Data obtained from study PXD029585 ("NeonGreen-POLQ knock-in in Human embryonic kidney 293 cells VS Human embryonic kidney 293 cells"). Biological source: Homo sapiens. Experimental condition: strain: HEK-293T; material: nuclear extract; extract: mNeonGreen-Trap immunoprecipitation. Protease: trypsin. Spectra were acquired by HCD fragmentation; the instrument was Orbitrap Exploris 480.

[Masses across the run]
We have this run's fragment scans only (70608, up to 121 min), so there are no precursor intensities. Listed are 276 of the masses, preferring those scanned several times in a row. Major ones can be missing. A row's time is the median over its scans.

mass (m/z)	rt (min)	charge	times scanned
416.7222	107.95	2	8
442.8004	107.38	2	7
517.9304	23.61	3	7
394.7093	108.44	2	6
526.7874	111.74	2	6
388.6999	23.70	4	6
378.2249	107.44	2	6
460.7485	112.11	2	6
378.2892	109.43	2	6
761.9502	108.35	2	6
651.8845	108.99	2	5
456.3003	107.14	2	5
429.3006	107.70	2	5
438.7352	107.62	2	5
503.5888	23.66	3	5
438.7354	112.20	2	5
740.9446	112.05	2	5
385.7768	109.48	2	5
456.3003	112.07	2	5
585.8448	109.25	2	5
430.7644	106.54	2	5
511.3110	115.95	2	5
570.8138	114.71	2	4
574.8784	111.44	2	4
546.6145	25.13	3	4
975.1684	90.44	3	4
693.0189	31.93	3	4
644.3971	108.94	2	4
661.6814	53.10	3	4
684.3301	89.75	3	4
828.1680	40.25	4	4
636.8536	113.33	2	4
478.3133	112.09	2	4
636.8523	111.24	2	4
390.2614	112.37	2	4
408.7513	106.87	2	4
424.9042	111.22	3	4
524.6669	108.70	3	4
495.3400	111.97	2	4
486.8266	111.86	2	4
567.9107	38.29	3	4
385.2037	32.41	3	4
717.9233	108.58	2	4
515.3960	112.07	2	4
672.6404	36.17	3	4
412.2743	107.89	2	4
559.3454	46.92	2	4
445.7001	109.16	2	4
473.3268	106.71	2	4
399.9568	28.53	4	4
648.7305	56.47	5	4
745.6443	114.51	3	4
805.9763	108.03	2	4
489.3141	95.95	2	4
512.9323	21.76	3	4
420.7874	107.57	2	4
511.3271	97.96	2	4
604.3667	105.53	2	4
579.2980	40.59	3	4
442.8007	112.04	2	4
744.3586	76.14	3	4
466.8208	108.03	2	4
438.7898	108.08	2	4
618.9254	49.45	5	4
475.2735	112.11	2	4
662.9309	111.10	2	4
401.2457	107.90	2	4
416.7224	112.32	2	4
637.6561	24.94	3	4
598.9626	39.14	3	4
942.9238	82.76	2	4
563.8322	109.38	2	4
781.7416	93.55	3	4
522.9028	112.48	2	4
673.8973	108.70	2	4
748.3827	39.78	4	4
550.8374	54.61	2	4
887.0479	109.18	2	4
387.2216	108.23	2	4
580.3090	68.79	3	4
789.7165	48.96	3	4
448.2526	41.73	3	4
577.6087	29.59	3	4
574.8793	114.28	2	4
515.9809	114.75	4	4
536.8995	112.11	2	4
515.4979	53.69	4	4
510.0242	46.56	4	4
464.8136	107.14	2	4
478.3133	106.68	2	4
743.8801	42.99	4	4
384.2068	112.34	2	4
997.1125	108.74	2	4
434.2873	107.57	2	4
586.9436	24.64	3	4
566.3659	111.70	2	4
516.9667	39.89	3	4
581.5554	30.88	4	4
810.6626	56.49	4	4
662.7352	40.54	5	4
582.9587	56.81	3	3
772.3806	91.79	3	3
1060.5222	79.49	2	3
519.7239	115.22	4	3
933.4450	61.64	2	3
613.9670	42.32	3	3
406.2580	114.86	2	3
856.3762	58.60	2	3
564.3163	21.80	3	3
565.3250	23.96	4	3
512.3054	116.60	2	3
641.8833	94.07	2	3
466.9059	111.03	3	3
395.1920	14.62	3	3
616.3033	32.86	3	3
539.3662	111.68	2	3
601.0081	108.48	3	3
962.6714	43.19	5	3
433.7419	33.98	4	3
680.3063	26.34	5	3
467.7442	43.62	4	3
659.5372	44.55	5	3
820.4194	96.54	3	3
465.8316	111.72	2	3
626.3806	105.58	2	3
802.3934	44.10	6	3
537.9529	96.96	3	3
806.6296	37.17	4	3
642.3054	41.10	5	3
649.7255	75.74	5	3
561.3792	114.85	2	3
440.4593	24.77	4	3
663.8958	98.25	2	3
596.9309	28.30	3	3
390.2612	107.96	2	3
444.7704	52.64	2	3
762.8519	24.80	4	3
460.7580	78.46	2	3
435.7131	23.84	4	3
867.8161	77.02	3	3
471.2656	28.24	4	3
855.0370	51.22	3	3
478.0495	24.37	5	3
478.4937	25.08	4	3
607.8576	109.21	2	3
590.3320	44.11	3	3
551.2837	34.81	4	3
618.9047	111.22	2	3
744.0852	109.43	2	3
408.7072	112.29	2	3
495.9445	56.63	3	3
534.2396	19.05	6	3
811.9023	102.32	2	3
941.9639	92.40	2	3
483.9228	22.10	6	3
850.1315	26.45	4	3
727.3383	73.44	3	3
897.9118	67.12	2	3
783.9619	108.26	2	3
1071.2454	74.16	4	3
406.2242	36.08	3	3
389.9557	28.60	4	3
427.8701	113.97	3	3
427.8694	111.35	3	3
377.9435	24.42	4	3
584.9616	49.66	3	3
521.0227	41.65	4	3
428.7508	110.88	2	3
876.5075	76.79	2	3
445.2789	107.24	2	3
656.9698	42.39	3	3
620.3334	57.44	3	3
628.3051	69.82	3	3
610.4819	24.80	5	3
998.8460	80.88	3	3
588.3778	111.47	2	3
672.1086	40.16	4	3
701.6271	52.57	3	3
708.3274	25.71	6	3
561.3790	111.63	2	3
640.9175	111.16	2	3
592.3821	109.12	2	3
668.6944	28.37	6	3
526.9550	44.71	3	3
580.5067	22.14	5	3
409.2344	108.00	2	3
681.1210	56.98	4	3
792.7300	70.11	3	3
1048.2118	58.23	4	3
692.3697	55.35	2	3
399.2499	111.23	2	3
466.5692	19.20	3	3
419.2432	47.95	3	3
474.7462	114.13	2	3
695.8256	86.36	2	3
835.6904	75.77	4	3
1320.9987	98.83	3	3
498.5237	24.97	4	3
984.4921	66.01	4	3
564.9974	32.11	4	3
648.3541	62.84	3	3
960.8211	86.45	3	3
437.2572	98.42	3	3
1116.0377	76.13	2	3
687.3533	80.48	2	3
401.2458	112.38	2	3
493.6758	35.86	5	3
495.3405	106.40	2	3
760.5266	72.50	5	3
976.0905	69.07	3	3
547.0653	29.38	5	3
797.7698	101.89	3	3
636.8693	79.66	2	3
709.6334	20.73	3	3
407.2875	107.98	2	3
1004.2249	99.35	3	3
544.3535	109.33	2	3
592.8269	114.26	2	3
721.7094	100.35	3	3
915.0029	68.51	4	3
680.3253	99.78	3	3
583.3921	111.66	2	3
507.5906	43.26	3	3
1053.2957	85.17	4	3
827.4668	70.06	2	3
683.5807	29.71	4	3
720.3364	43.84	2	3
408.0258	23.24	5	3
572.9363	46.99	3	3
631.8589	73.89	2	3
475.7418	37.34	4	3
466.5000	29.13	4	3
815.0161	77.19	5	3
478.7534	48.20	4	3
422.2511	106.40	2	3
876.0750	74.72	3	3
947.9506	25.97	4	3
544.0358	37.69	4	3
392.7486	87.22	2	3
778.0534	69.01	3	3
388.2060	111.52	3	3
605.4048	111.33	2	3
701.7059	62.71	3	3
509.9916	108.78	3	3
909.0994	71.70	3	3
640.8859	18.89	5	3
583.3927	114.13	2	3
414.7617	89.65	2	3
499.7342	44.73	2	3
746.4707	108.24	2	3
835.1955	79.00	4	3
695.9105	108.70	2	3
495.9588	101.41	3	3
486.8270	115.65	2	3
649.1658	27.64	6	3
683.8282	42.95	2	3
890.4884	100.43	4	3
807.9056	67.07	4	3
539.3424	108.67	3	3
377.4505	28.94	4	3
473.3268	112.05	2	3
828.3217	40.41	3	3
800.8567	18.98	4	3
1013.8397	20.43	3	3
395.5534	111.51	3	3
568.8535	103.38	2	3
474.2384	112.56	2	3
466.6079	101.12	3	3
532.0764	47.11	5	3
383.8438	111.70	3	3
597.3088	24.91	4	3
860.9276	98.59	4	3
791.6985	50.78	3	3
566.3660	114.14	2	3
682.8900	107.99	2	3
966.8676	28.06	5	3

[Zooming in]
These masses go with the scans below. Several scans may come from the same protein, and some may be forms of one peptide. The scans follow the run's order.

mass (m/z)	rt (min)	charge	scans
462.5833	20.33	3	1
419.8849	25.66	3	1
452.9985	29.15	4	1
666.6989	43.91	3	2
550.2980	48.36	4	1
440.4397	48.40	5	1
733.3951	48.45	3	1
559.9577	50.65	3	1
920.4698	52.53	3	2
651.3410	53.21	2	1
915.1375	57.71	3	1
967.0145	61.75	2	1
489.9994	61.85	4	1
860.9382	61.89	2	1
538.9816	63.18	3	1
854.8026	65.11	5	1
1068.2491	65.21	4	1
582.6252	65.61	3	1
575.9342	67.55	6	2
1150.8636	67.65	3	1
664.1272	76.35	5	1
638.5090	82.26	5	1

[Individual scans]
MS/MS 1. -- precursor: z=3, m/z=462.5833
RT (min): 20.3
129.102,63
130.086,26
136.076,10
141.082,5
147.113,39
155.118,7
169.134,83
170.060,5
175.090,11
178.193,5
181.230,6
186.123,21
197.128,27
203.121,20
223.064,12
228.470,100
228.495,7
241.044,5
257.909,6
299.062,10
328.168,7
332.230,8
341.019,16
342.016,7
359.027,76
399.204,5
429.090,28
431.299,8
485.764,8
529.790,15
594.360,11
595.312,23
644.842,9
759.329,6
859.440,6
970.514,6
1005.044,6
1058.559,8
Rank 1: PVMAQQHYVGKK (very strong)
Protein: Zinc finger protein 346 (ZNF346, Q9UL40)
Ion assignments: 169.134 is a2, 129.102 is y1-H2O, 147.113 is y1, 197.128 is b2, 130.086 is y1-NH3, 595.312 is y10^2, 186.123 is int GK, 529.790 is y9^2, 594.360 is y5, 136.076 is Imm-Y, 644.842 is y11^2, 485.764 is y8-NH3^2, 1058.559 is y9, 332.230 is y3, 431.299 is y4, 328.168 is b3, 970.514 is y8-NH3, 399.204 is b4

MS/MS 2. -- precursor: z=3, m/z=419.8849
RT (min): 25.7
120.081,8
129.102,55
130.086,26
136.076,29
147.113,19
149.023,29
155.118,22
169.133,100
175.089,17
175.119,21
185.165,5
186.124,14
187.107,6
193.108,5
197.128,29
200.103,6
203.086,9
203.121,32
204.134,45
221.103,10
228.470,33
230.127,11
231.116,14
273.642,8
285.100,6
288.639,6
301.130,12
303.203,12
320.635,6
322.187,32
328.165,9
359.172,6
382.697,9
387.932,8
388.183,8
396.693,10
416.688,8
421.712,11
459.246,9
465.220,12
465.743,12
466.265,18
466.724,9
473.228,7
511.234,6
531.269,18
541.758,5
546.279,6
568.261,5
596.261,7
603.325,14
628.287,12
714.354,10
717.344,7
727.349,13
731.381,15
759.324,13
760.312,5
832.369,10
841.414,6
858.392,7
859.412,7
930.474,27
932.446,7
Against scan 1, this peptide measures about 128.10 Da lighter. Shared peaks include that scan's b2, b3 and y1. Shifted by that mass, divided by the ion's charge: that scan's y3 to 204.134 (y2 here), y4 to 303.203 (y3 here), y5 to 466.265 (y4 here), y9 to 930.474 (y8 here), y9^2 to 465.743 (y8^2 here).
Rank 1: PVMAQQHYVGK (very strong)
Protein: Zinc finger protein 346 (ZNF346, Q9UL40)
Ion assignments: 169.133 is a2, 129.102 is y1-H2O, 204.134 is y2, 203.121 is int VM-CO, 136.076 is Imm-Y, 197.128 is b2, 930.474 is y8, 130.086 is y1-NH3, 147.113 is y1, 531.269 is y9^2, 466.265 is y4, 175.089 is int MA-CO, 731.381 is y6, 231.116 is int VM, 186.124 is y2-H2O, 603.325 is y5, 465.743 is y8^2, 303.203 is y3, 301.130 is int HY, 465.220 is int AQQH, 421.712 is y7-NH3^2, 396.693 is b7^2, 714.354 is y6-NH3, 203.086 is int MA, 328.165 is b3, 388.183 is b7-NH3^2, 200.103 is int AQ, 187.107 is y2-NH3

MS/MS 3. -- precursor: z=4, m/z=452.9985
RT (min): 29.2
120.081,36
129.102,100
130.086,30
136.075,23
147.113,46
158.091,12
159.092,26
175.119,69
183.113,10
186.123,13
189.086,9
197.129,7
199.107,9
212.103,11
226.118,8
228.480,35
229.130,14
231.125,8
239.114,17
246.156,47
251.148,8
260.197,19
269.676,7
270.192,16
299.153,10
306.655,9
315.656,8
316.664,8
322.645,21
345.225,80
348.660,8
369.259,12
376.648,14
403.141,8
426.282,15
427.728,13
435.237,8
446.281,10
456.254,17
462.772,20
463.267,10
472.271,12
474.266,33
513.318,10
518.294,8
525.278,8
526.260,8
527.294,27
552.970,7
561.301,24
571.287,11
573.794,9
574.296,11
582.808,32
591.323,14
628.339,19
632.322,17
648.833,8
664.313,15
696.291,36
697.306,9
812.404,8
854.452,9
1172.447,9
Rank 1: RLVGSDQETLRIHER (very strong)
Protein: Mitochondrial adenyl nucleotide antiporter SLC25A25 (SLC25A25, Q6KCM7)
Ion assignments: 175.119 is y1, 582.808 is y9-NH3^2, 527.294 is y8^2, 462.772 is y7^2, 628.339 is b6, 270.192 is b2, 426.282 is b4, 591.323 is y9^2, 158.091 is y1-NH3, 369.259 is b3, 513.318 is b5, 648.833 is y10^2, 518.294 is y8-H2O^2

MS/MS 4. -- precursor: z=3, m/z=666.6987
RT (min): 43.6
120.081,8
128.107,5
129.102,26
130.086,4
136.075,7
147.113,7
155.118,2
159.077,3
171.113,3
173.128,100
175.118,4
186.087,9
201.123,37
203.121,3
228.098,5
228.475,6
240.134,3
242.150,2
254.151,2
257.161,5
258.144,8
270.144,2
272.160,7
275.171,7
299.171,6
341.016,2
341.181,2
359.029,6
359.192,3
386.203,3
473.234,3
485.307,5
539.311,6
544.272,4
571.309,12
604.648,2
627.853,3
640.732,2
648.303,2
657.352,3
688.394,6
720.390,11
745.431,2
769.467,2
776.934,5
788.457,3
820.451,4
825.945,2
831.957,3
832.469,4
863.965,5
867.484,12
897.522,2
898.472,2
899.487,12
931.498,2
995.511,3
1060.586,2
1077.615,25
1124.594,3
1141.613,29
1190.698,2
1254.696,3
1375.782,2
Rank 1: TVASSLGQIPM(+15.99)QRQPIQK (very strong)
Protein: Zinc finger protein 346 (ZNF346, Q9UL40)
Ion assignments: 173.128 is a2, 201.123 is b2, 1141.613 is y9, 129.102 is y1-H2O, 1077.615 is y9-CH4SO, 571.309 is y9^2, 867.484 is y16-CH4SO^2, 899.487 is y16^2, 720.390 is y12^2, 186.087 is int GQ, 258.144 is y2-NH3, 147.113 is y1, 272.160 is b3, 275.171 is y2, 539.311 is y9-CH4SO^2, 299.171 is int LGQ, 688.394 is y12-CH4SO^2, 485.307 is y4, 776.934 is y13^2, 863.965 is y15^2, 257.161 is y2-H2O, 130.086 is y1-NH3, 820.451 is y14^2, 627.853 is y10^2, 386.203 is int SLGQ, 1254.696 is y10, 1124.594 is y9-NH3, 159.077 is int AS, 171.113 is int VA, 359.192 is b4, 341.181 is b4-H2O, 769.467 is y6, 897.522 is y7, 242.150 is int QI, 1375.782 is y12-CH4SO, 254.151 is b3-H2O, 1190.698 is y10-CH4SO

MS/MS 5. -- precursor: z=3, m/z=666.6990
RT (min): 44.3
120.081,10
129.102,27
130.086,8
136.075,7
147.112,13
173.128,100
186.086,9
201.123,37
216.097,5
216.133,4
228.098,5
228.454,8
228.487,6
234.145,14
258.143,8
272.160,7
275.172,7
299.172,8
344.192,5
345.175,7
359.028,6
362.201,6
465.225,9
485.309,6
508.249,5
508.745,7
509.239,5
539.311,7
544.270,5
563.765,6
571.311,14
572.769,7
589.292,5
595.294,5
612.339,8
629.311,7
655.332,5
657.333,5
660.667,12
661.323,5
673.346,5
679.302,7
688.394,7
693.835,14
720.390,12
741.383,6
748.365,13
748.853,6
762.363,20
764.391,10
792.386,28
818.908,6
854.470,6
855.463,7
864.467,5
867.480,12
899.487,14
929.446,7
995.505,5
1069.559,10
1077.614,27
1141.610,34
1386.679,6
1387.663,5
Same precursor as scan 4. Recurring here: that scan's b3, y1, y2, y4, y9, y9^2, y12^2 and y16^2.
Rank 1: TVASSLGQIPM(+15.99)QRQPIQK (strong)
Protein: Zinc finger protein 346 (ZNF346, Q9UL40)
Ion assignments: 173.128 is a2, 201.123 is b2, 1141.610 is y9, 1077.614 is y9-CH4SO, 129.102 is y1-H2O, 899.487 is y16^2, 571.311 is y9^2, 147.112 is y1, 867.480 is y16-CH4SO^2, 720.390 is y12^2, 130.086 is y1-NH3, 258.143 is y2-NH3, 299.172 is int LGQ, 688.394 is y12-CH4SO^2, 345.175 is int VASS, 855.463 is y15-NH3^2, 272.160 is b3, 275.172 is y2, 539.311 is y9-CH4SO^2, 485.309 is y4

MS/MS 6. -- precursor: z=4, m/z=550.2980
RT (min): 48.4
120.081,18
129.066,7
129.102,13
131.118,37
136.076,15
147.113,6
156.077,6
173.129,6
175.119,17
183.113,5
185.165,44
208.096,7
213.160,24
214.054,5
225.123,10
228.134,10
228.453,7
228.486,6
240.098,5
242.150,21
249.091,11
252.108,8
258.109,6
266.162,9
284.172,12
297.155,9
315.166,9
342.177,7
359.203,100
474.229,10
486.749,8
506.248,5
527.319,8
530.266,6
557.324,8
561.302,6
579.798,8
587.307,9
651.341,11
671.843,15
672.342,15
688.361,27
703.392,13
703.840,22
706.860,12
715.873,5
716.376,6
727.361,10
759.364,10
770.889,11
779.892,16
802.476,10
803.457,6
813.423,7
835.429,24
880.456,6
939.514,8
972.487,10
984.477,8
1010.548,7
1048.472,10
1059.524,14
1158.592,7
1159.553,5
Rank 1: IVLNSIEQYQAHVSGFKHK (very strong)
Protein: Zinc finger protein 346 (ZNF346, Q9UL40)
Ion assignments: 185.165 is a2, 213.160 is b2, 120.081 is Imm-F, 779.892 is y13^2, 136.076 is Imm-Y, 129.102 is y1-H2O, 703.392 is y6, 284.172 is y2, 706.860 is y12-NH3^2, 770.889 is y13-H2O^2, 651.341 is y11^2, 297.155 is int LNS-H2O, 315.166 is int LNS, 266.162 is y2-H2O, 939.514 is y8, 527.319 is b5, 1010.548 is y9, 147.113 is y1, 561.302 is y10-NH3^2

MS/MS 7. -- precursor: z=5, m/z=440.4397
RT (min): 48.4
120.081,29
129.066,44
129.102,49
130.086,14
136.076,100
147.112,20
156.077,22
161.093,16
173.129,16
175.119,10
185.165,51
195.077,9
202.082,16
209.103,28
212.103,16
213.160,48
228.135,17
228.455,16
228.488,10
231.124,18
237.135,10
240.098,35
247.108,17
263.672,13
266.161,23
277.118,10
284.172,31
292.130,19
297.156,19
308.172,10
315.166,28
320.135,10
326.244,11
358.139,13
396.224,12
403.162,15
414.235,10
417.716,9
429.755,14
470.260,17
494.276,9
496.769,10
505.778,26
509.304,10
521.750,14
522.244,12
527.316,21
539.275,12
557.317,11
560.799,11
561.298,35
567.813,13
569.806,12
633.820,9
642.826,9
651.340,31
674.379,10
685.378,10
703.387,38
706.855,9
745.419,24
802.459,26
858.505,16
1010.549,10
The same neutral mass as scan 6, at another charge and at about the same time. Shared peaks include that scan's b2, b5, y1, y2, y6, y9 and y11^2.
Rank 1: IVLNSIEQYQAHVSGFKHK (very strong)
Protein: Zinc finger protein 346 (ZNF346, Q9UL40)
Ion assignments: 136.076 is Imm-Y, 185.165 is a2, 129.102 is y1-H2O, 213.160 is b2, 703.387 is y6, 561.298 is y10-NH3^2, 284.172 is y2, 651.340 is y11^2, 120.081 is Imm-F, 209.103 is int AH, 315.166 is int LNS, 802.459 is y7, 505.778 is y9^2, 266.161 is y2-H2O, 527.316 is b5, 147.112 is y1, 297.156 is int LNS-H2O, 292.130 is int QY, 470.260 is y8^2, 228.135 is int LN, 202.082 is int NS, 130.086 is y1-NH3, 569.806 is y10^2, 326.244 is b3, 560.799 is y10-H2O^2, 685.378 is y6-H2O, 496.769 is y9-H2O^2, 237.135 is int HV, 414.235 is int VLNS, 308.172 is int AHV, 509.304 is b5-H2O, 1010.549 is y9, 706.855 is y12-NH3^2, 642.826 is y11-NH3^2

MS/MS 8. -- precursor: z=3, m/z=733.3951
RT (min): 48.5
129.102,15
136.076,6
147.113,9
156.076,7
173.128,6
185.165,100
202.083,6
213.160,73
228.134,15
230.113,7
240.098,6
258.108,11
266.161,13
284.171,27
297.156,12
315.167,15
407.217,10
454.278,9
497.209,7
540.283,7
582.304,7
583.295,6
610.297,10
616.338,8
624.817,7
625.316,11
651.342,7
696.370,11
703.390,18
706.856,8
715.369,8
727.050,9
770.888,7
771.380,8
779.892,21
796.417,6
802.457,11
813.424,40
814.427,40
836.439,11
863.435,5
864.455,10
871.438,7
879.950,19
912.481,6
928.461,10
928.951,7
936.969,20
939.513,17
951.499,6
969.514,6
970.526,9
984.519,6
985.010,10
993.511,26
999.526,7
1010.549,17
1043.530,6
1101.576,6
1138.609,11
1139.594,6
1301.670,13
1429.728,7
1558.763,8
The same neutral mass as scan 6, at another charge and at about the same time. The peaks in common include scan 6's b2, y1, y2, y6, y8, y9, y11^2 and y13^2.
Rank 1: IVLNSIEQYQAHVSGFKHK (very strong)
Protein: Zinc finger protein 346 (ZNF346, Q9UL40)
Ion assignments: 185.165 is a2, 213.160 is b2, 284.171 is y2, 993.511 is y17^2, 779.892 is y13^2, 936.969 is y16^2, 879.950 is y15^2, 703.390 is y6, 1010.549 is y9, 939.513 is y8, 129.102 is y1-H2O, 228.134 is int LN, 315.167 is int LNS, 1301.670 is y11, 266.161 is y2-H2O, 297.156 is int LNS-H2O, 1138.609 is y10, 836.439 is y14^2, 802.457 is y7, 258.108 is int EQ, 985.010 is y17-NH3^2, 928.461 is y16-NH3^2, 147.113 is y1, 1558.763 is y13, 771.380 is y13-NH3^2, 706.856 is y12-NH3^2, 715.369 is y12^2, 651.342 is y11^2, 770.888 is y13-H2O^2, 871.438 is y15-NH3^2, 230.113 is int EQ-CO, 1429.728 is y12, 240.098 is int EQ-H2O, 136.076 is Imm-Y, 1043.530 is b9-NH3, 984.519 is y17-H2O^2, 202.083 is int NS

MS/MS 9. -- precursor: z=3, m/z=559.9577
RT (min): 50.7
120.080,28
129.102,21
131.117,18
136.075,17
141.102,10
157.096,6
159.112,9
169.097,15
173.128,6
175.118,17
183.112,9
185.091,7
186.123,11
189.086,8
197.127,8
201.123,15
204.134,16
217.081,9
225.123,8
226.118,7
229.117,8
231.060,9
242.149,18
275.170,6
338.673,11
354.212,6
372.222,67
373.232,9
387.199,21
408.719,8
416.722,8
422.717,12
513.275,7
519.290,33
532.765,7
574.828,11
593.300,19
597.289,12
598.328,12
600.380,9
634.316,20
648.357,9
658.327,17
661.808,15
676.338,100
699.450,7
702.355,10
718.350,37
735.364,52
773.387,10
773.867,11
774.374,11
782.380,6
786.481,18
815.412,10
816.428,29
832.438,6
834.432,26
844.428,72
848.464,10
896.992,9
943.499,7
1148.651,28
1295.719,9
Rank 1: YGRLADPAVTDFPAGK (very strong)
Protein: Zinc finger protein 346 (ZNF346, Q9UL40)
Ion assignments: 676.338 is b6, 844.428 is b8, 372.222 is y4, 735.364 is y7, 519.290 is y5, 816.428 is y8-H2O, 120.080 is Imm-F, 834.432 is y8, 129.102 is y1-H2O, 387.199 is b7^2, 634.316 is y6, 136.075 is Imm-Y, 658.327 is b6-H2O, 204.134 is y2, 169.097 is int PA, 201.123 is int VT, 422.717 is b8^2, 186.123 is y2-H2O, 338.673 is b6^2, 773.387 is b7, 141.102 is int PA-CO, 217.081 is int TD, 183.112 is int VT-H2O, 408.719 is y8-H2O^2, 189.086 is int TD-CO, 943.499 is b9, 226.118 is int PAG, 354.212 is y4-H2O, 173.128 is int VT-CO, 275.170 is y3

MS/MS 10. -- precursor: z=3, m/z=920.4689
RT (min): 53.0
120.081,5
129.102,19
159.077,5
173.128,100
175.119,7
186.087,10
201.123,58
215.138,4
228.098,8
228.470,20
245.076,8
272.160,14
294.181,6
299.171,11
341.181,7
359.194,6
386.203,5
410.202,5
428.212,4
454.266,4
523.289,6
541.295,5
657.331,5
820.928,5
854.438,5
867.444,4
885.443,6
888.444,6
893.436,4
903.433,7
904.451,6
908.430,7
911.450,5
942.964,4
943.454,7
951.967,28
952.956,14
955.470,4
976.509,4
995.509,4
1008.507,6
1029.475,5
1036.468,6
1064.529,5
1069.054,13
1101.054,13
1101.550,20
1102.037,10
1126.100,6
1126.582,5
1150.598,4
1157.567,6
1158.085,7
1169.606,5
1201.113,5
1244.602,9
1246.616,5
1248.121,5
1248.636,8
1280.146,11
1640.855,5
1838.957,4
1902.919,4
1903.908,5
Relative to scan 5, the neutral mass is about 761.31 Da heavier. Recurring here: that scan's b2 and b3. Shifted by that mass, divided by the ion's charge: scan 5's y1 to 908.430 (y8 here), y2 to 1036.468 (y9 here), y4 to 1246.616 (y11 here), y9 to 1902.919 (y16 here), y9^2 to 951.967 (y16^2 here).
Rank 1: TVASSLGQIPM(+15.99)QRQPIQKDSTTLED (very strong)
Protein: Zinc finger protein 346 (ZNF346, Q9UL40)
Ion assignments: 173.128 is a2, 201.123 is b2, 951.967 is y16^2, 1101.550 is b11, 272.160 is b3, 1069.054 is y19-CH4SO^2, 1101.054 is y19^2, 1280.146 is y23^2, 299.171 is int LGQ, 186.087 is int GQ, 1244.602 is y22^2, 245.076 is y2-H2O, 341.181 is b4-H2O, 908.430 is y8, 903.433 is y15^2, 943.454 is y16-NH3^2, 1008.507 is y17^2, 1157.567 is y20^2, 359.194 is b4, 1036.468 is y9, 541.295 is b6-H2O, 1201.113 is y21^2, 386.203 is int SLGQ, 1246.616 is y11, 159.077 is int AS, 1903.908 is y16 iso1, 820.928 is y14-H2O^2, 1640.855 is y14-H2O, 215.138 is int TL, 942.964 is y16-H2O^2, 428.212 is b5-H2O, 976.509 is y17-CH4SO^2, 1902.919 is y16

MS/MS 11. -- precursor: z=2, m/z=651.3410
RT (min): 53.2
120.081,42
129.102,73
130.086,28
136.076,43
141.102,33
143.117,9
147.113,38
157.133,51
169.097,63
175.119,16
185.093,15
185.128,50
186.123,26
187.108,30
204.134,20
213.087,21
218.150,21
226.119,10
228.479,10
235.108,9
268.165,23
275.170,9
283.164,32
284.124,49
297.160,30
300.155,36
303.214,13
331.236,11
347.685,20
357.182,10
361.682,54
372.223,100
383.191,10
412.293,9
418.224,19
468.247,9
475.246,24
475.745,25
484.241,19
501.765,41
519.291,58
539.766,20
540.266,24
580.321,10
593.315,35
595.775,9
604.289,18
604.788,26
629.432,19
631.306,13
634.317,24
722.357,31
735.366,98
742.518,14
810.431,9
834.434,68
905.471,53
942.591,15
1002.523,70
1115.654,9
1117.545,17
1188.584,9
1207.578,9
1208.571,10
Compared with scan 9, this peptide measures about 376.18 Da lighter. The peaks in common include that scan's y2, y3, y4, y5, y6, y7 and y8. Shifted by that mass: that scan's b6 to 300.155 (b3 here), b8 to 468.247 (b5 here).
Rank 1: LADPAVTDFPAGK (very strong)
Protein: Zinc finger protein 346 (ZNF346, Q9UL40)
Ion assignments: 372.223 is y4, 735.366 is y7, 129.102 is y1-H2O, 1002.523 is y10, 834.434 is y8, 169.097 is int PA, 519.291 is y5, 905.471 is y9, 157.133 is a2, 185.128 is b2, 284.124 is int ADP, 120.081 is Imm-F, 501.765 is y10^2, 147.113 is y1, 300.155 is b3, 141.102 is int PA-CO, 187.108 is y2-NH3, 130.086 is y1-NH3, 186.123 is y2-H2O, 634.317 is y6, 268.165 is int PAV, 213.087 is int DP, 204.134 is y2, 484.241 is int PAVTD, 1117.545 is y11, 185.093 is int DP-CO, 631.306 is int PAVTDF, 383.191 is int DPAV, 226.119 is int PAG, 1188.584 is y12, 275.170 is y3, 468.247 is b5

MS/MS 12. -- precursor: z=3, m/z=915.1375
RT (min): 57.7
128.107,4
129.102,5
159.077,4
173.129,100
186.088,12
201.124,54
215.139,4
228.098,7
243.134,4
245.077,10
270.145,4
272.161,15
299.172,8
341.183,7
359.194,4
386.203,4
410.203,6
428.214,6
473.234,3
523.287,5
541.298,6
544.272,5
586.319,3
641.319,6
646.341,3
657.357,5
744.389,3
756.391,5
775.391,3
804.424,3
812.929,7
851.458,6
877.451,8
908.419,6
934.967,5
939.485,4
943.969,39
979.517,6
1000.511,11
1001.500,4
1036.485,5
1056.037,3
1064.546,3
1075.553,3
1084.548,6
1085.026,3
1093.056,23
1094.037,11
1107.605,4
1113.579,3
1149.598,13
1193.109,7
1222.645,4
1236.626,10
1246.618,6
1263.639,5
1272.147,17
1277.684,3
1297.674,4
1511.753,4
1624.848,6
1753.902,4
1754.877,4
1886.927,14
Relative to scan 10, this peptide measures about 15.99 Da lighter. Shared peaks include that scan's b2, b3, b4, y8, y9 and y11. Moved by the same mass, divided by the ion's charge: that scan's y16 to 1886.927, y16^2 to 943.969, y17^2 to 1000.511, y19^2 to 1093.056, y21^2 to 1193.109.
Rank 1: TVASSLGQIPMQRQPIQKDSTTLED (strong)
Protein: Zinc finger protein 346 (ZNF346, Q9UL40)
Ion assignments: 173.129 is a2, 201.124 is b2, 943.969 is y16^2, 1093.056 is y19^2, 1272.147 is y23^2, 272.161 is b3, 1886.927 is y16, 1149.598 is y20^2, 186.088 is int GQ, 1000.511 is y17^2, 245.077 is y2-H2O, 1236.626 is y22^2, 299.172 is int LGQ, 1193.109 is y21^2, 341.183 is b4-H2O, 908.419 is y8, 1246.618 is y11, 428.214 is b5-H2O, 1084.548 is y19-NH3^2, 541.298 is b6-H2O, 641.319 is int PMQRQ, 1263.639 is y23-NH3^2, 934.967 is y16-H2O^2, 1036.485 is y9, 243.134 is int LE, 359.194 is b4, 159.077 is int AS, 386.203 is int SLGQ, 215.139 is int TL, 1056.037 is y18-NH3^2, 1064.546 is y18^2, 744.389 is b8

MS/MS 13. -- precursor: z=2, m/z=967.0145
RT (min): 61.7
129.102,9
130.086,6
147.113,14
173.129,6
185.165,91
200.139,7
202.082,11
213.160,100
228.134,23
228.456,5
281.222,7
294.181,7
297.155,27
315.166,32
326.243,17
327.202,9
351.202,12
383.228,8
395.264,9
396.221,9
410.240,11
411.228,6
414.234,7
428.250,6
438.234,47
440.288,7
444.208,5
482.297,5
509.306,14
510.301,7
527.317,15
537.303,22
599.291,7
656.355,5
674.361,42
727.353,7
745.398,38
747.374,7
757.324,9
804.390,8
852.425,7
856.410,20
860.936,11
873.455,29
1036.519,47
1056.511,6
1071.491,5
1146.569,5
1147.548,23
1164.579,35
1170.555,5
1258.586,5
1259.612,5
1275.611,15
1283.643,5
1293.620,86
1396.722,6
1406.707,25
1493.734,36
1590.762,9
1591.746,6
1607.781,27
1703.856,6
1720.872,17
Compared with scan 7, this peptide measures about 265.15 Da lighter. Recurring here: that scan's b2, b3, b5 and y1. Shifted by that mass: that scan's y6 to 438.234 (y4 here), y7 to 537.303 (y5 here), y9 to 745.398 (y7 here).
Rank 1: IVLNSIEQYQAHVSGFK (very strong)
Protein: Zinc finger protein 346 (ZNF346, Q9UL40)
Ion assignments: 213.160 is b2, 185.165 is a2, 1293.620 is y11, 1036.519 is y9, 438.234 is y4, 674.361 is y6, 745.398 is y7, 1493.734 is y13, 1164.579 is y10, 315.166 is int LNS, 873.455 is y8, 1607.781 is y14, 297.155 is int LNS-H2O, 1406.707 is y12, 228.134 is int LN, 1147.548 is y10-NH3, 537.303 is y5, 326.243 is b3, 1720.872 is y15, 1275.611 is y11-H2O, 527.317 is b5, 509.306 is b5-H2O, 147.113 is y1, 351.202 is y3, 860.936 is y15^2, 202.082 is int NS, 1590.762 is y14-NH3, 129.102 is y1-H2O, 327.202 is int VLN, 804.390 is y14^2, 414.234 is int VLNS, 440.288 is b4, 747.374 is y13^2, 294.181 is y2, 852.425 is y15-NH3^2, 200.139 is int LN-CO, 428.250 is int LNSI, 1396.722 is b12, 130.086 is y1-NH3, 444.208 is int NSIE, 1146.569 is y10-H2O, 656.355 is y6-H2O

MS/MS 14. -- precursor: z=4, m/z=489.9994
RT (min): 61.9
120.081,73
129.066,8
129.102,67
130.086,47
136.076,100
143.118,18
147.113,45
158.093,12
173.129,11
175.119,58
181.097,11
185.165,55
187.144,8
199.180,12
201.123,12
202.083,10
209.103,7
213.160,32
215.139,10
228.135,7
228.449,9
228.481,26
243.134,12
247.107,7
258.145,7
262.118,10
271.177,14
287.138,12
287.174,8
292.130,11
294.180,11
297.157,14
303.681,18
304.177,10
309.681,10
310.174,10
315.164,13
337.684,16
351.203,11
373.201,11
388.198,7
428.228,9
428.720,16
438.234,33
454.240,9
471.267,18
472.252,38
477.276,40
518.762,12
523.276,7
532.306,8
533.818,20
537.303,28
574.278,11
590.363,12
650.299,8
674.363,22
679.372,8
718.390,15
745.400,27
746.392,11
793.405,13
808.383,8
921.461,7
Compared with scan 13, this peptide measures about 23.95 Da heavier. Recurring here: that scan's b2, y1, y2, y3, y4, y5, y6 and y7.
Rank 1: IVLNSIEQYQAHVSGFK with an aluminium ion in place of three protons (+23.958 Da) (unlocalised) (strong)
Protein: Zinc finger protein 346 (ZNF346, Q9UL40)
Ion assignments: 136.076 is Imm-Y, 120.081 is Imm-F, 129.102 is y1-H2O, 185.165 is a2, 130.086 is y1-NH3, 147.113 is y1, 438.234 is y4, 213.160 is b2, 537.303 is y5, 745.400 is y7, 674.363 is y6, 428.720 is y8-NH3^2, 337.684 is y6^2, 297.157 is int LNS-H2O, 315.164 is int LNS, 793.405 is b7, 518.762 is y9^2, 201.123 is int SI, 574.278 is y10-NH3^2, 351.203 is y3, 373.201 is y7^2, 292.130 is int QY, 294.180 is y2, 173.129 is int SI-CO, 202.083 is int NS, 428.228 is y8-H2O^2, 209.103 is int AH, 921.461 is b8, 228.135 is int LN

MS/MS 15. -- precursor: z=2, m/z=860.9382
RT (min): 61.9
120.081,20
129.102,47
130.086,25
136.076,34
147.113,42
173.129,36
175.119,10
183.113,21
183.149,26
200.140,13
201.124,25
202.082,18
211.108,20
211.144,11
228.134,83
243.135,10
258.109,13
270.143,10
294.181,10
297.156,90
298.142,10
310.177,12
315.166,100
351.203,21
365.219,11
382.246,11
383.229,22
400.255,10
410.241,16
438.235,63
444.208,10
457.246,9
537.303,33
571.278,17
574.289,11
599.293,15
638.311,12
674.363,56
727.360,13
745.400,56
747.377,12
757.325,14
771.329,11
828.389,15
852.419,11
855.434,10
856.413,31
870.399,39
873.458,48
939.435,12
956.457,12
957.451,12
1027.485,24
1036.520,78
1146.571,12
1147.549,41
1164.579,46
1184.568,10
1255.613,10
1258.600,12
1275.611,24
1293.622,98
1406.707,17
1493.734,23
Against scan 13, this peptide measures about 212.15 Da lighter. Shared peaks include that scan's y7, y8, y9, y10, y11, y12, y13 and y13^2. Shifted by that mass: scan 13's b4 to 228.134 (b2 here), b5 to 315.166 (b3 here), b12 to 1184.568 (b10 here).
Rank 1: LNSIEQYQAHVSGFK (very strong)
Protein: Zinc finger protein 346 (ZNF346, Q9UL40)
Ion assignments: 315.166 is b3, 1293.622 is y11, 297.156 is b3-H2O, 228.134 is b2, 1036.520 is y9, 438.235 is y4, 674.363 is y6, 745.400 is y7, 873.458 is y8, 129.102 is y1-H2O, 1164.579 is y10, 147.113 is y1, 1147.549 is y10-NH3, 173.129 is int SI-CO, 136.076 is Imm-Y, 537.303 is y5, 130.086 is y1-NH3, 201.124 is int SI, 1275.611 is y11-H2O, 1493.734 is y13, 183.113 is int SI-H2O, 351.203 is y3, 120.081 is Imm-F, 211.108 is b2-NH3, 202.082 is int NS, 1406.707 is y12, 410.241 is b4-H2O, 200.140 is a2, 258.109 is int EQ, 747.377 is y13^2, 638.311 is y11-H2O^2, 1146.571 is y10-H2O, 852.419 is p-NH3^2, 1184.568 is b10, 444.208 is int NSIE, 294.181 is y2, 298.142 is b3-NH3, 243.135 is int IE

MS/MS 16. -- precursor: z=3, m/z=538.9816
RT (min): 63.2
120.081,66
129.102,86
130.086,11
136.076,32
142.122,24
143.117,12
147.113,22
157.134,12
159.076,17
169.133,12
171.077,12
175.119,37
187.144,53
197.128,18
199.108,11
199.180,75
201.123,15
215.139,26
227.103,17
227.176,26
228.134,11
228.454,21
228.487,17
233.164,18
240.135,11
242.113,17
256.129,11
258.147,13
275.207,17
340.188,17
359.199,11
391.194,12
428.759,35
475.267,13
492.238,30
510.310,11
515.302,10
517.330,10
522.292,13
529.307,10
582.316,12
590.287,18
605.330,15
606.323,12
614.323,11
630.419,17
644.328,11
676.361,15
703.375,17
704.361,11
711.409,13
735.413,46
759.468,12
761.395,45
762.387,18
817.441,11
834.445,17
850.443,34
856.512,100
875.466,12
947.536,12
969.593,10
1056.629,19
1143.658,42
Rank 1: LTSAVSSLPELLEKK (very strong)
Protein: Sec1 family domain-containing protein 1 (SCFD1, Q8WVM8)
Ion assignments: 856.512 is y7, 129.102 is y1-H2O, 187.144 is a2, 1143.658 is y10, 428.759 is y7^2, 215.139 is b2, 147.113 is y1, 1056.629 is y9, 197.128 is b2-H2O, 630.419 is y5, 275.207 is y2, 340.188 is int LPE, 258.147 is int SAV, 582.316 is int PELLE, 130.086 is y1-NH3, 240.135 is int SAV-H2O, 517.330 is y4, 969.593 is y8

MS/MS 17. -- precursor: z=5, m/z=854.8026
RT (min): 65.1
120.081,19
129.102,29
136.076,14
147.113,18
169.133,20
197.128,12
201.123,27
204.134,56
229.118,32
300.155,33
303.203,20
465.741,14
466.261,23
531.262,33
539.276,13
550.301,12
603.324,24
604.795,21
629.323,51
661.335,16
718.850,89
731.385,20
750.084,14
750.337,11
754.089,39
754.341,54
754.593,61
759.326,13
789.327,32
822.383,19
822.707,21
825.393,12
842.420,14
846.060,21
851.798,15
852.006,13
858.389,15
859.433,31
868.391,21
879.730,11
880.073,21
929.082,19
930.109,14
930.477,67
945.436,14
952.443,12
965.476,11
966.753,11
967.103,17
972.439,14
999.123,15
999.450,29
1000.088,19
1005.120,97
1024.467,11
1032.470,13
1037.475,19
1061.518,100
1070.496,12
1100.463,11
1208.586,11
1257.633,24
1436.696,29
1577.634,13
Against scan 2, this peptide measures about 3012.34 Da heavier. Recurring here: scan 2's y2, y3, y4, y5, y6, y8, y8^2 and y9^2.
Rank 1: VEALHQNREMIDP(+15.99)DKFCS(-18.01)LCHATFNDPVMAQQHYVGK (moderate); VEALHQNREMIDPDKFCS(-18.01)LCH(+15.99)ATFNDPVMAQQHYVGK (very weak)
Protein: Zinc finger protein 346 (ZNF346, Q9UL40)
Ion assignments, assuming the first: 1061.518 is y9, 1005.120 is b26^3, 718.850 is b12^2, 930.477 is y8, 204.134 is y2, 629.323 is y11^2, 531.262 is y9^2, 300.155 is b3, 229.118 is b2, 859.433 is y7, 129.102 is y1-H2O, 1436.696 is b12, 201.123 is a2, 603.324 is y5, 1257.633 is y11, 466.261 is y4, 846.060 is b22^3, 604.795 is b10^2, 303.203 is y3, 731.385 is y6, 169.133 is int PV-CO, 822.383 is b21^3, 120.081 is Imm-F, 1037.475 is b27^3, 147.113 is y1, 661.335 is b11^2, 945.436 is y25^3, 465.741 is y8^2, 842.420 is y7-NH3, 136.076 is Imm-Y, 539.276 is b9^2, 197.128 is int PV, 1070.496 is b28^3, 550.301 is b5, 879.730 is b23^3, 1208.586 is b10

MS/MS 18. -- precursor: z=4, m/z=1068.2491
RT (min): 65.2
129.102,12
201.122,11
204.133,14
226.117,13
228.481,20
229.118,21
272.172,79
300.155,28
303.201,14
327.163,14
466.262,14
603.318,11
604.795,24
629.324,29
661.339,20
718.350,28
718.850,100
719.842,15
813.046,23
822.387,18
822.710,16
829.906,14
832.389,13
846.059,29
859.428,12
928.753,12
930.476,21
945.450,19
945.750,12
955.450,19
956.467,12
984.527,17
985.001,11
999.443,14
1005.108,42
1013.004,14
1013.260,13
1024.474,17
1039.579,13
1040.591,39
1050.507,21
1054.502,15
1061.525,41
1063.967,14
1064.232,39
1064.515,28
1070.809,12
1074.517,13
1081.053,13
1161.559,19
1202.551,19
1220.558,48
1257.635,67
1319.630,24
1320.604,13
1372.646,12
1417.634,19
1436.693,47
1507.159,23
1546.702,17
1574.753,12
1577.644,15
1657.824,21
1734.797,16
Rank 1: VEALHQNREMIDP(+15.99)DKFCS(-18.01)LCHATFNDPVMAQQHYVGK (very weak); VEALHQNREMIDPDKFCS(-18.01)LCH(+15.99)ATFNDPVMAQQHYVGK (very weak)
Protein: Zinc finger protein 346 (ZNF346, Q9UL40), if the peptide is right
Ion assignments, assuming the first: 718.850 is b12^2, 1257.635 is y11, 1436.693 is b12, 1005.108 is b26^3, 1061.525 is y9, 846.059 is b22^3, 629.324 is y11^2, 300.155 is b3, 604.795 is b10^2, 1507.159 is b26^2, 930.476 is y8, 229.118 is b2, 661.339 is b11^2, 945.450 is y25^3, 1417.634 is y25^2, 822.387 is b21^3, 1546.702 is b27-H2O^2, 1734.797 is y15, 466.262 is y4, 303.201 is y3, 204.133 is y2, 859.428 is y7, 928.753 is b24^3, 129.102 is y1-H2O, 1372.646 is y12, 603.318 is y5, 201.122 is a2

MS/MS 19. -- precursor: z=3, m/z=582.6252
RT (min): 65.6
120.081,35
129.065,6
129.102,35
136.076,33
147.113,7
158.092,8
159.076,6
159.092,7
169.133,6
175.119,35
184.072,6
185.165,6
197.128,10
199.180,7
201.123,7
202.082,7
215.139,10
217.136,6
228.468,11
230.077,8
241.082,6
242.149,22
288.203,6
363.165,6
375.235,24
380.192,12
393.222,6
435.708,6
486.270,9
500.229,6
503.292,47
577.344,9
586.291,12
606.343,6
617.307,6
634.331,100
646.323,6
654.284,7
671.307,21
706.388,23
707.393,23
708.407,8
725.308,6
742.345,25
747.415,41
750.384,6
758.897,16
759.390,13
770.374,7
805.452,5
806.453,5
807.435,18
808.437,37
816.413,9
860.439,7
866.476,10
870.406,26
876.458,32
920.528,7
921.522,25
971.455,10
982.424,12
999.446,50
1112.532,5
Rank 1: NDGRIDAQEIMQSLR (very strong)
Protein: Mitochondrial adenyl nucleotide antiporter SLC25A25 (SLC25A25, Q6KCM7)
Ion assignments: 634.331 is y5, 999.446 is b9, 503.292 is y4, 747.415 is y6, 175.119 is y1, 876.458 is y7, 870.406 is b8, 742.345 is b7, 375.235 is y3, 671.307 is b6, 758.897 is y13^2, 982.424 is b9-NH3, 971.455 is a9, 816.413 is y14^2, 486.270 is y4-NH3, 158.092 is y1-NH3, 230.077 is b2, 201.123 is int SL, 654.284 is b6-NH3, 202.082 is a2, 617.307 is y5-NH3, 288.203 is y2, 750.384 is y13-NH3^2, 500.229 is b9^2, 435.708 is b8^2, 363.165 is b7-NH3^2, 1112.532 is b10
Probable second peptide in the scan: GAILTTMLVSR (2+), giving 129.065 is b2, 242.149 is b3, 706.388 is y6, 807.435 is y7, 920.528 is y8

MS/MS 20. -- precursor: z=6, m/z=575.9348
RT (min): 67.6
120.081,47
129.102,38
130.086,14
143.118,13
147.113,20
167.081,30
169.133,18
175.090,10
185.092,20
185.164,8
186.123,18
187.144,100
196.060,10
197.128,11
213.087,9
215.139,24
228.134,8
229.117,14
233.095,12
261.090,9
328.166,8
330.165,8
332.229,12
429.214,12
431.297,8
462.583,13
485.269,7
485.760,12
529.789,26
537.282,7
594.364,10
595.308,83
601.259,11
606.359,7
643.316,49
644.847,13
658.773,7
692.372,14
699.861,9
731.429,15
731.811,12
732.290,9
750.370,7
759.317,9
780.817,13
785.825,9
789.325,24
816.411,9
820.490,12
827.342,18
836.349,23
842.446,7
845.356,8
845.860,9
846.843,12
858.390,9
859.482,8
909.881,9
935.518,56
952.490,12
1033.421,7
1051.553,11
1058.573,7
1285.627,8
Rank 1: EM(+15.99)IDPD(-18.01)KFCSLCHATFNDPVMAQQHYVGKK (very weak); EM(+15.99)ID(-18.01)PDKFCSLCHATFNDPVMAQQHYVGKK (very weak); E(-18.01)M(+15.99)IDPDKFCSLCHATFNDPVMAQQHYVGKK (very weak)
Protein: Zinc finger protein 346 (ZNF346, Q9UL40), if the peptide is right
Ion assignments, assuming the first: 595.308 is y10^2, 120.081 is Imm-F, 129.102 is y1-H2O, 529.789 is y9^2, 836.349 is b15-H2O^2, 147.113 is y1, 731.429 is y6, 130.086 is y1-NH3, 462.583 is y12^3, 644.847 is y11^2, 332.229 is y3, 485.760 is y8-NH3^2, 594.364 is y5, 759.317 is b13^2, 909.881 is b16-H2O^2, 785.825 is b14-H2O^2, 845.860 is b15^2 iso1, 213.087 is b2-CH4SO, 859.482 is y7, 328.166 is int PVM, 845.356 is b15^2, 431.297 is y4, 1033.421 is b18^2, 842.446 is y7-NH3, 1058.573 is y9

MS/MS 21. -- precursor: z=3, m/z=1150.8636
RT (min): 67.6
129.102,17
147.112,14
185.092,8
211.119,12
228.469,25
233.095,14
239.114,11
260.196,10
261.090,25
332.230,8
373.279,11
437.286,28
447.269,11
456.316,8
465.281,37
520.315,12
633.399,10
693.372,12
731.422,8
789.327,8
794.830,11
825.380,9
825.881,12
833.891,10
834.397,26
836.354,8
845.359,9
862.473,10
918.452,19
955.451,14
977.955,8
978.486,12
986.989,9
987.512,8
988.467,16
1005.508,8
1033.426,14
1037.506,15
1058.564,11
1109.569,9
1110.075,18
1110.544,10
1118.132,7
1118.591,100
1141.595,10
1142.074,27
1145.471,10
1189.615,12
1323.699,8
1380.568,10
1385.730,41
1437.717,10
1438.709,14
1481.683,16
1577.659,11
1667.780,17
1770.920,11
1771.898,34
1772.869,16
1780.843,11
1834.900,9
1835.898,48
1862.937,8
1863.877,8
Rank 1: EM(+15.99)IDPD(-18.01)KFCSLCHATFNDPVMAQQHYVGKK (very weak); EM(+15.99)ID(-18.01)PDKFCSLCHATFNDPVMAQQHYVGKK (very weak); E(-18.01)M(+15.99)IDPDKFCSLCHATFNDPVMAQQHYVGKK (very weak)
Protein: Zinc finger protein 346 (ZNF346, Q9UL40), if the peptide is right
Ion assignments, assuming the first: 1385.730 is y12, 129.102 is y1-H2O, 1033.426 is b18^2, 147.112 is y1, 693.372 is y12^2, 1189.615 is y10, 1058.564 is y9, 794.830 is b14^2, 1380.568 is b12, 845.359 is b15^2, 731.422 is y6, 836.354 is b15-H2O^2, 332.230 is y3, 1862.937 is y16

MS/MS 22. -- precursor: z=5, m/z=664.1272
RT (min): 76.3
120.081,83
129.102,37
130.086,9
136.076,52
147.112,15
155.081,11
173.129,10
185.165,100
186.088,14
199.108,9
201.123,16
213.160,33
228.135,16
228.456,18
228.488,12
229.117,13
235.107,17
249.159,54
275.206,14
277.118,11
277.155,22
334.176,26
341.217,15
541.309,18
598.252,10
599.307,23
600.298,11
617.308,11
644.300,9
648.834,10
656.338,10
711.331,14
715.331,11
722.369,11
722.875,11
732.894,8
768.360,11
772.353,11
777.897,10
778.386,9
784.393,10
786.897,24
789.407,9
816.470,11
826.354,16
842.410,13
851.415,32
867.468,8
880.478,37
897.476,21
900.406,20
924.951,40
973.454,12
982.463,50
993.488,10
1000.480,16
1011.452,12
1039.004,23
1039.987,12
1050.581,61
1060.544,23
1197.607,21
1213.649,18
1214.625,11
Rank 1: IVQAGDKDLDGQLDFEEFVHYLQDHEKK (very strong)
Protein: Mitochondrial adenyl nucleotide antiporter SLC25A25 (SLC25A25, Q6KCM7)
Ion assignments: 185.165 is a2, 120.081 is Imm-F, 249.159 is int YL-CO, 136.076 is Imm-Y, 982.463 is y15^2, 924.951 is y14^2, 129.102 is y1-H2O, 213.160 is b2, 851.415 is y13^2, 786.897 is y12^2, 599.307 is y9^2, 1039.004 is y16^2, 1060.544 is y8, 277.155 is int YL, 1197.607 is y9, 897.476 is y7, 541.309 is y4, 201.123 is int DL-CO, 228.135 is int VQ, 147.112 is y1, 341.217 is b3, 275.206 is y2, 186.088 is int GQ, 842.410 is y13-H2O^2, 229.117 is int DL, 973.454 is y15-H2O^2, 722.875 is y11^2 iso1, 722.369 is y11^2, 277.118 is int FE, 648.834 is y10^2, 777.897 is y12-H2O^2, 656.338 is y5, 784.393 is y6, 778.386 is y12-NH3^2, 130.086 is y1-NH3

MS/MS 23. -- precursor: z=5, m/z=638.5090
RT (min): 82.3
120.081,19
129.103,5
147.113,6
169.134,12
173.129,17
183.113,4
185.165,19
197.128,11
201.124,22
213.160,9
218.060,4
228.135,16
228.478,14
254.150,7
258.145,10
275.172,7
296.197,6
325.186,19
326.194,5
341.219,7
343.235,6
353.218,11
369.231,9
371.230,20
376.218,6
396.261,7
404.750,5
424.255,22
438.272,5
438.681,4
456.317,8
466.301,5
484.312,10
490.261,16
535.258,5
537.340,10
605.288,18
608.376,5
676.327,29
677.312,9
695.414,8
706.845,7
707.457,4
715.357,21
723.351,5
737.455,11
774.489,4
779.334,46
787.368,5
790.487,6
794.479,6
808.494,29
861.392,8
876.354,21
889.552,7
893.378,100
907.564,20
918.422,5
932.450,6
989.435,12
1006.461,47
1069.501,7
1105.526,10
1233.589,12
Compared with scan 22, the neutral mass is about 128.09 Da lighter. The peaks in common include scan 22's b2, b3 and y1. Shifted by that mass, divided by the ion's charge: that scan's y8 to 932.450 (y7 here), y9 to 1069.501 (y8 here), y9^2 to 535.258 (y8^2 here), y13^2 to 787.368 (y12^2 here), y15^2 to 918.422 (y14^2 here).
Rank 1: IVQAGDKDLDGQLDFEEFVHYLQDHEK (strong)
Protein: Mitochondrial adenyl nucleotide antiporter SLC25A25 (SLC25A25, Q6KCM7)
Ion assignments: 185.165 is a2, 120.081 is Imm-F, 258.145 is y2-H2O, 213.160 is b2, 341.219 is b3, 1069.501 is y8, 147.113 is y1, 932.450 is y7, 787.368 is y12^2, 918.422 is y14^2, 129.103 is y1-H2O, 535.258 is y8^2
Probable second peptide in the scan: ISLGLPVGAVINCADNTGAK (3+), giving 201.124 is b2, 275.172 is y3, 371.230 is b4, 376.218 is y4, 484.312 is b5, 490.261 is y5, 605.288 is y6, 676.327 is y7, 737.455 is b8, 779.334 is y8, 808.494 is b9, 893.378 is y9, 907.564 is b10, 1006.461 is y10, 1233.589 is y13

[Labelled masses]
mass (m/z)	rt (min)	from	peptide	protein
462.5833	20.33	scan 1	PVMAQQHYVGKK	ZNF346
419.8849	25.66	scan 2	PVMAQQHYVGK	ZNF346
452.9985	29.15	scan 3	RLVGSDQETLRIHER	SLC25A25
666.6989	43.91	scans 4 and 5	TVASSLGQIPM(+15.99)QRQPIQK	ZNF346
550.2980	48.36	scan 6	IVLNSIEQYQAHVSGFKHK	ZNF346
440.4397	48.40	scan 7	IVLNSIEQYQAHVSGFKHK	ZNF346
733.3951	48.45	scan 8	IVLNSIEQYQAHVSGFKHK	ZNF346
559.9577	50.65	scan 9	YGRLADPAVTDFPAGK	ZNF346
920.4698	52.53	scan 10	TVASSLGQIPM(+15.99)QRQPIQKDSTTLED	ZNF346
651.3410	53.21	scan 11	LADPAVTDFPAGK	ZNF346
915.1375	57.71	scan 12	TVASSLGQIPMQRQPIQKDSTTLED	ZNF346
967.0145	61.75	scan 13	IVLNSIEQYQAHVSGFK	ZNF346
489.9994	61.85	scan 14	IVLNSIEQYQAHVSGFK and an aluminium ion in place of three protons (+23.958 Da), position not fixed by the fragments	ZNF346
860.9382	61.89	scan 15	LNSIEQYQAHVSGFK	ZNF346
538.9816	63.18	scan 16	LTSAVSSLPELLEKK	SCFD1
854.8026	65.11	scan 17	VEALHQNREMIDP(+15.99)DKFCS(-18.01)LCHATFNDPVMAQQHYVGK (site uncertain)	ZNF346
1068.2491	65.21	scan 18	VEALHQNREMIDP(+15.99)DKFCS(-18.01)LCHATFNDPVMAQQHYVGK (only a guess)	ZNF346, if the peptide is right
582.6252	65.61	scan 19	NDGRIDAQEIMQSLR	SLC25A25
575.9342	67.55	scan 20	EM(+15.99)IDPD(-18.01)KFCSLCHATFNDPVMAQQHYVGKK (only a guess)	ZNF346, if the peptide is right
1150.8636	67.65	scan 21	EM(+15.99)IDPD(-18.01)KFCSLCHATFNDPVMAQQHYVGKK (only a guess)	ZNF346, if the peptide is right
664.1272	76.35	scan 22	IVQAGDKDLDGQLDFEEFVHYLQDHEKK	SLC25A25
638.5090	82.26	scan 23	IVQAGDKDLDGQLDFEEFVHYLQDHEK	SLC25A25

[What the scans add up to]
- Scans 1, 2, 4, 5, 6, 7, 8, 9, 10, 11, 12, 13, 14, 15 and 17: 10 peptides of Zinc finger protein 346 (ZNF346, Q9UL40). These scans cover residues 171-208, 222-237, 246-264 and 270-294 of its 294 residues. Scans 18, 20 and 21 may belong here too.
- Scans 3, 19, 22 and 23: 4 peptides of Mitochondrial adenyl nucleotide antiporter SLC25A25 (SLC25A25, Q6KCM7). These scans cover residues 55-82, 94-108 and 269-283 of its 469 residues.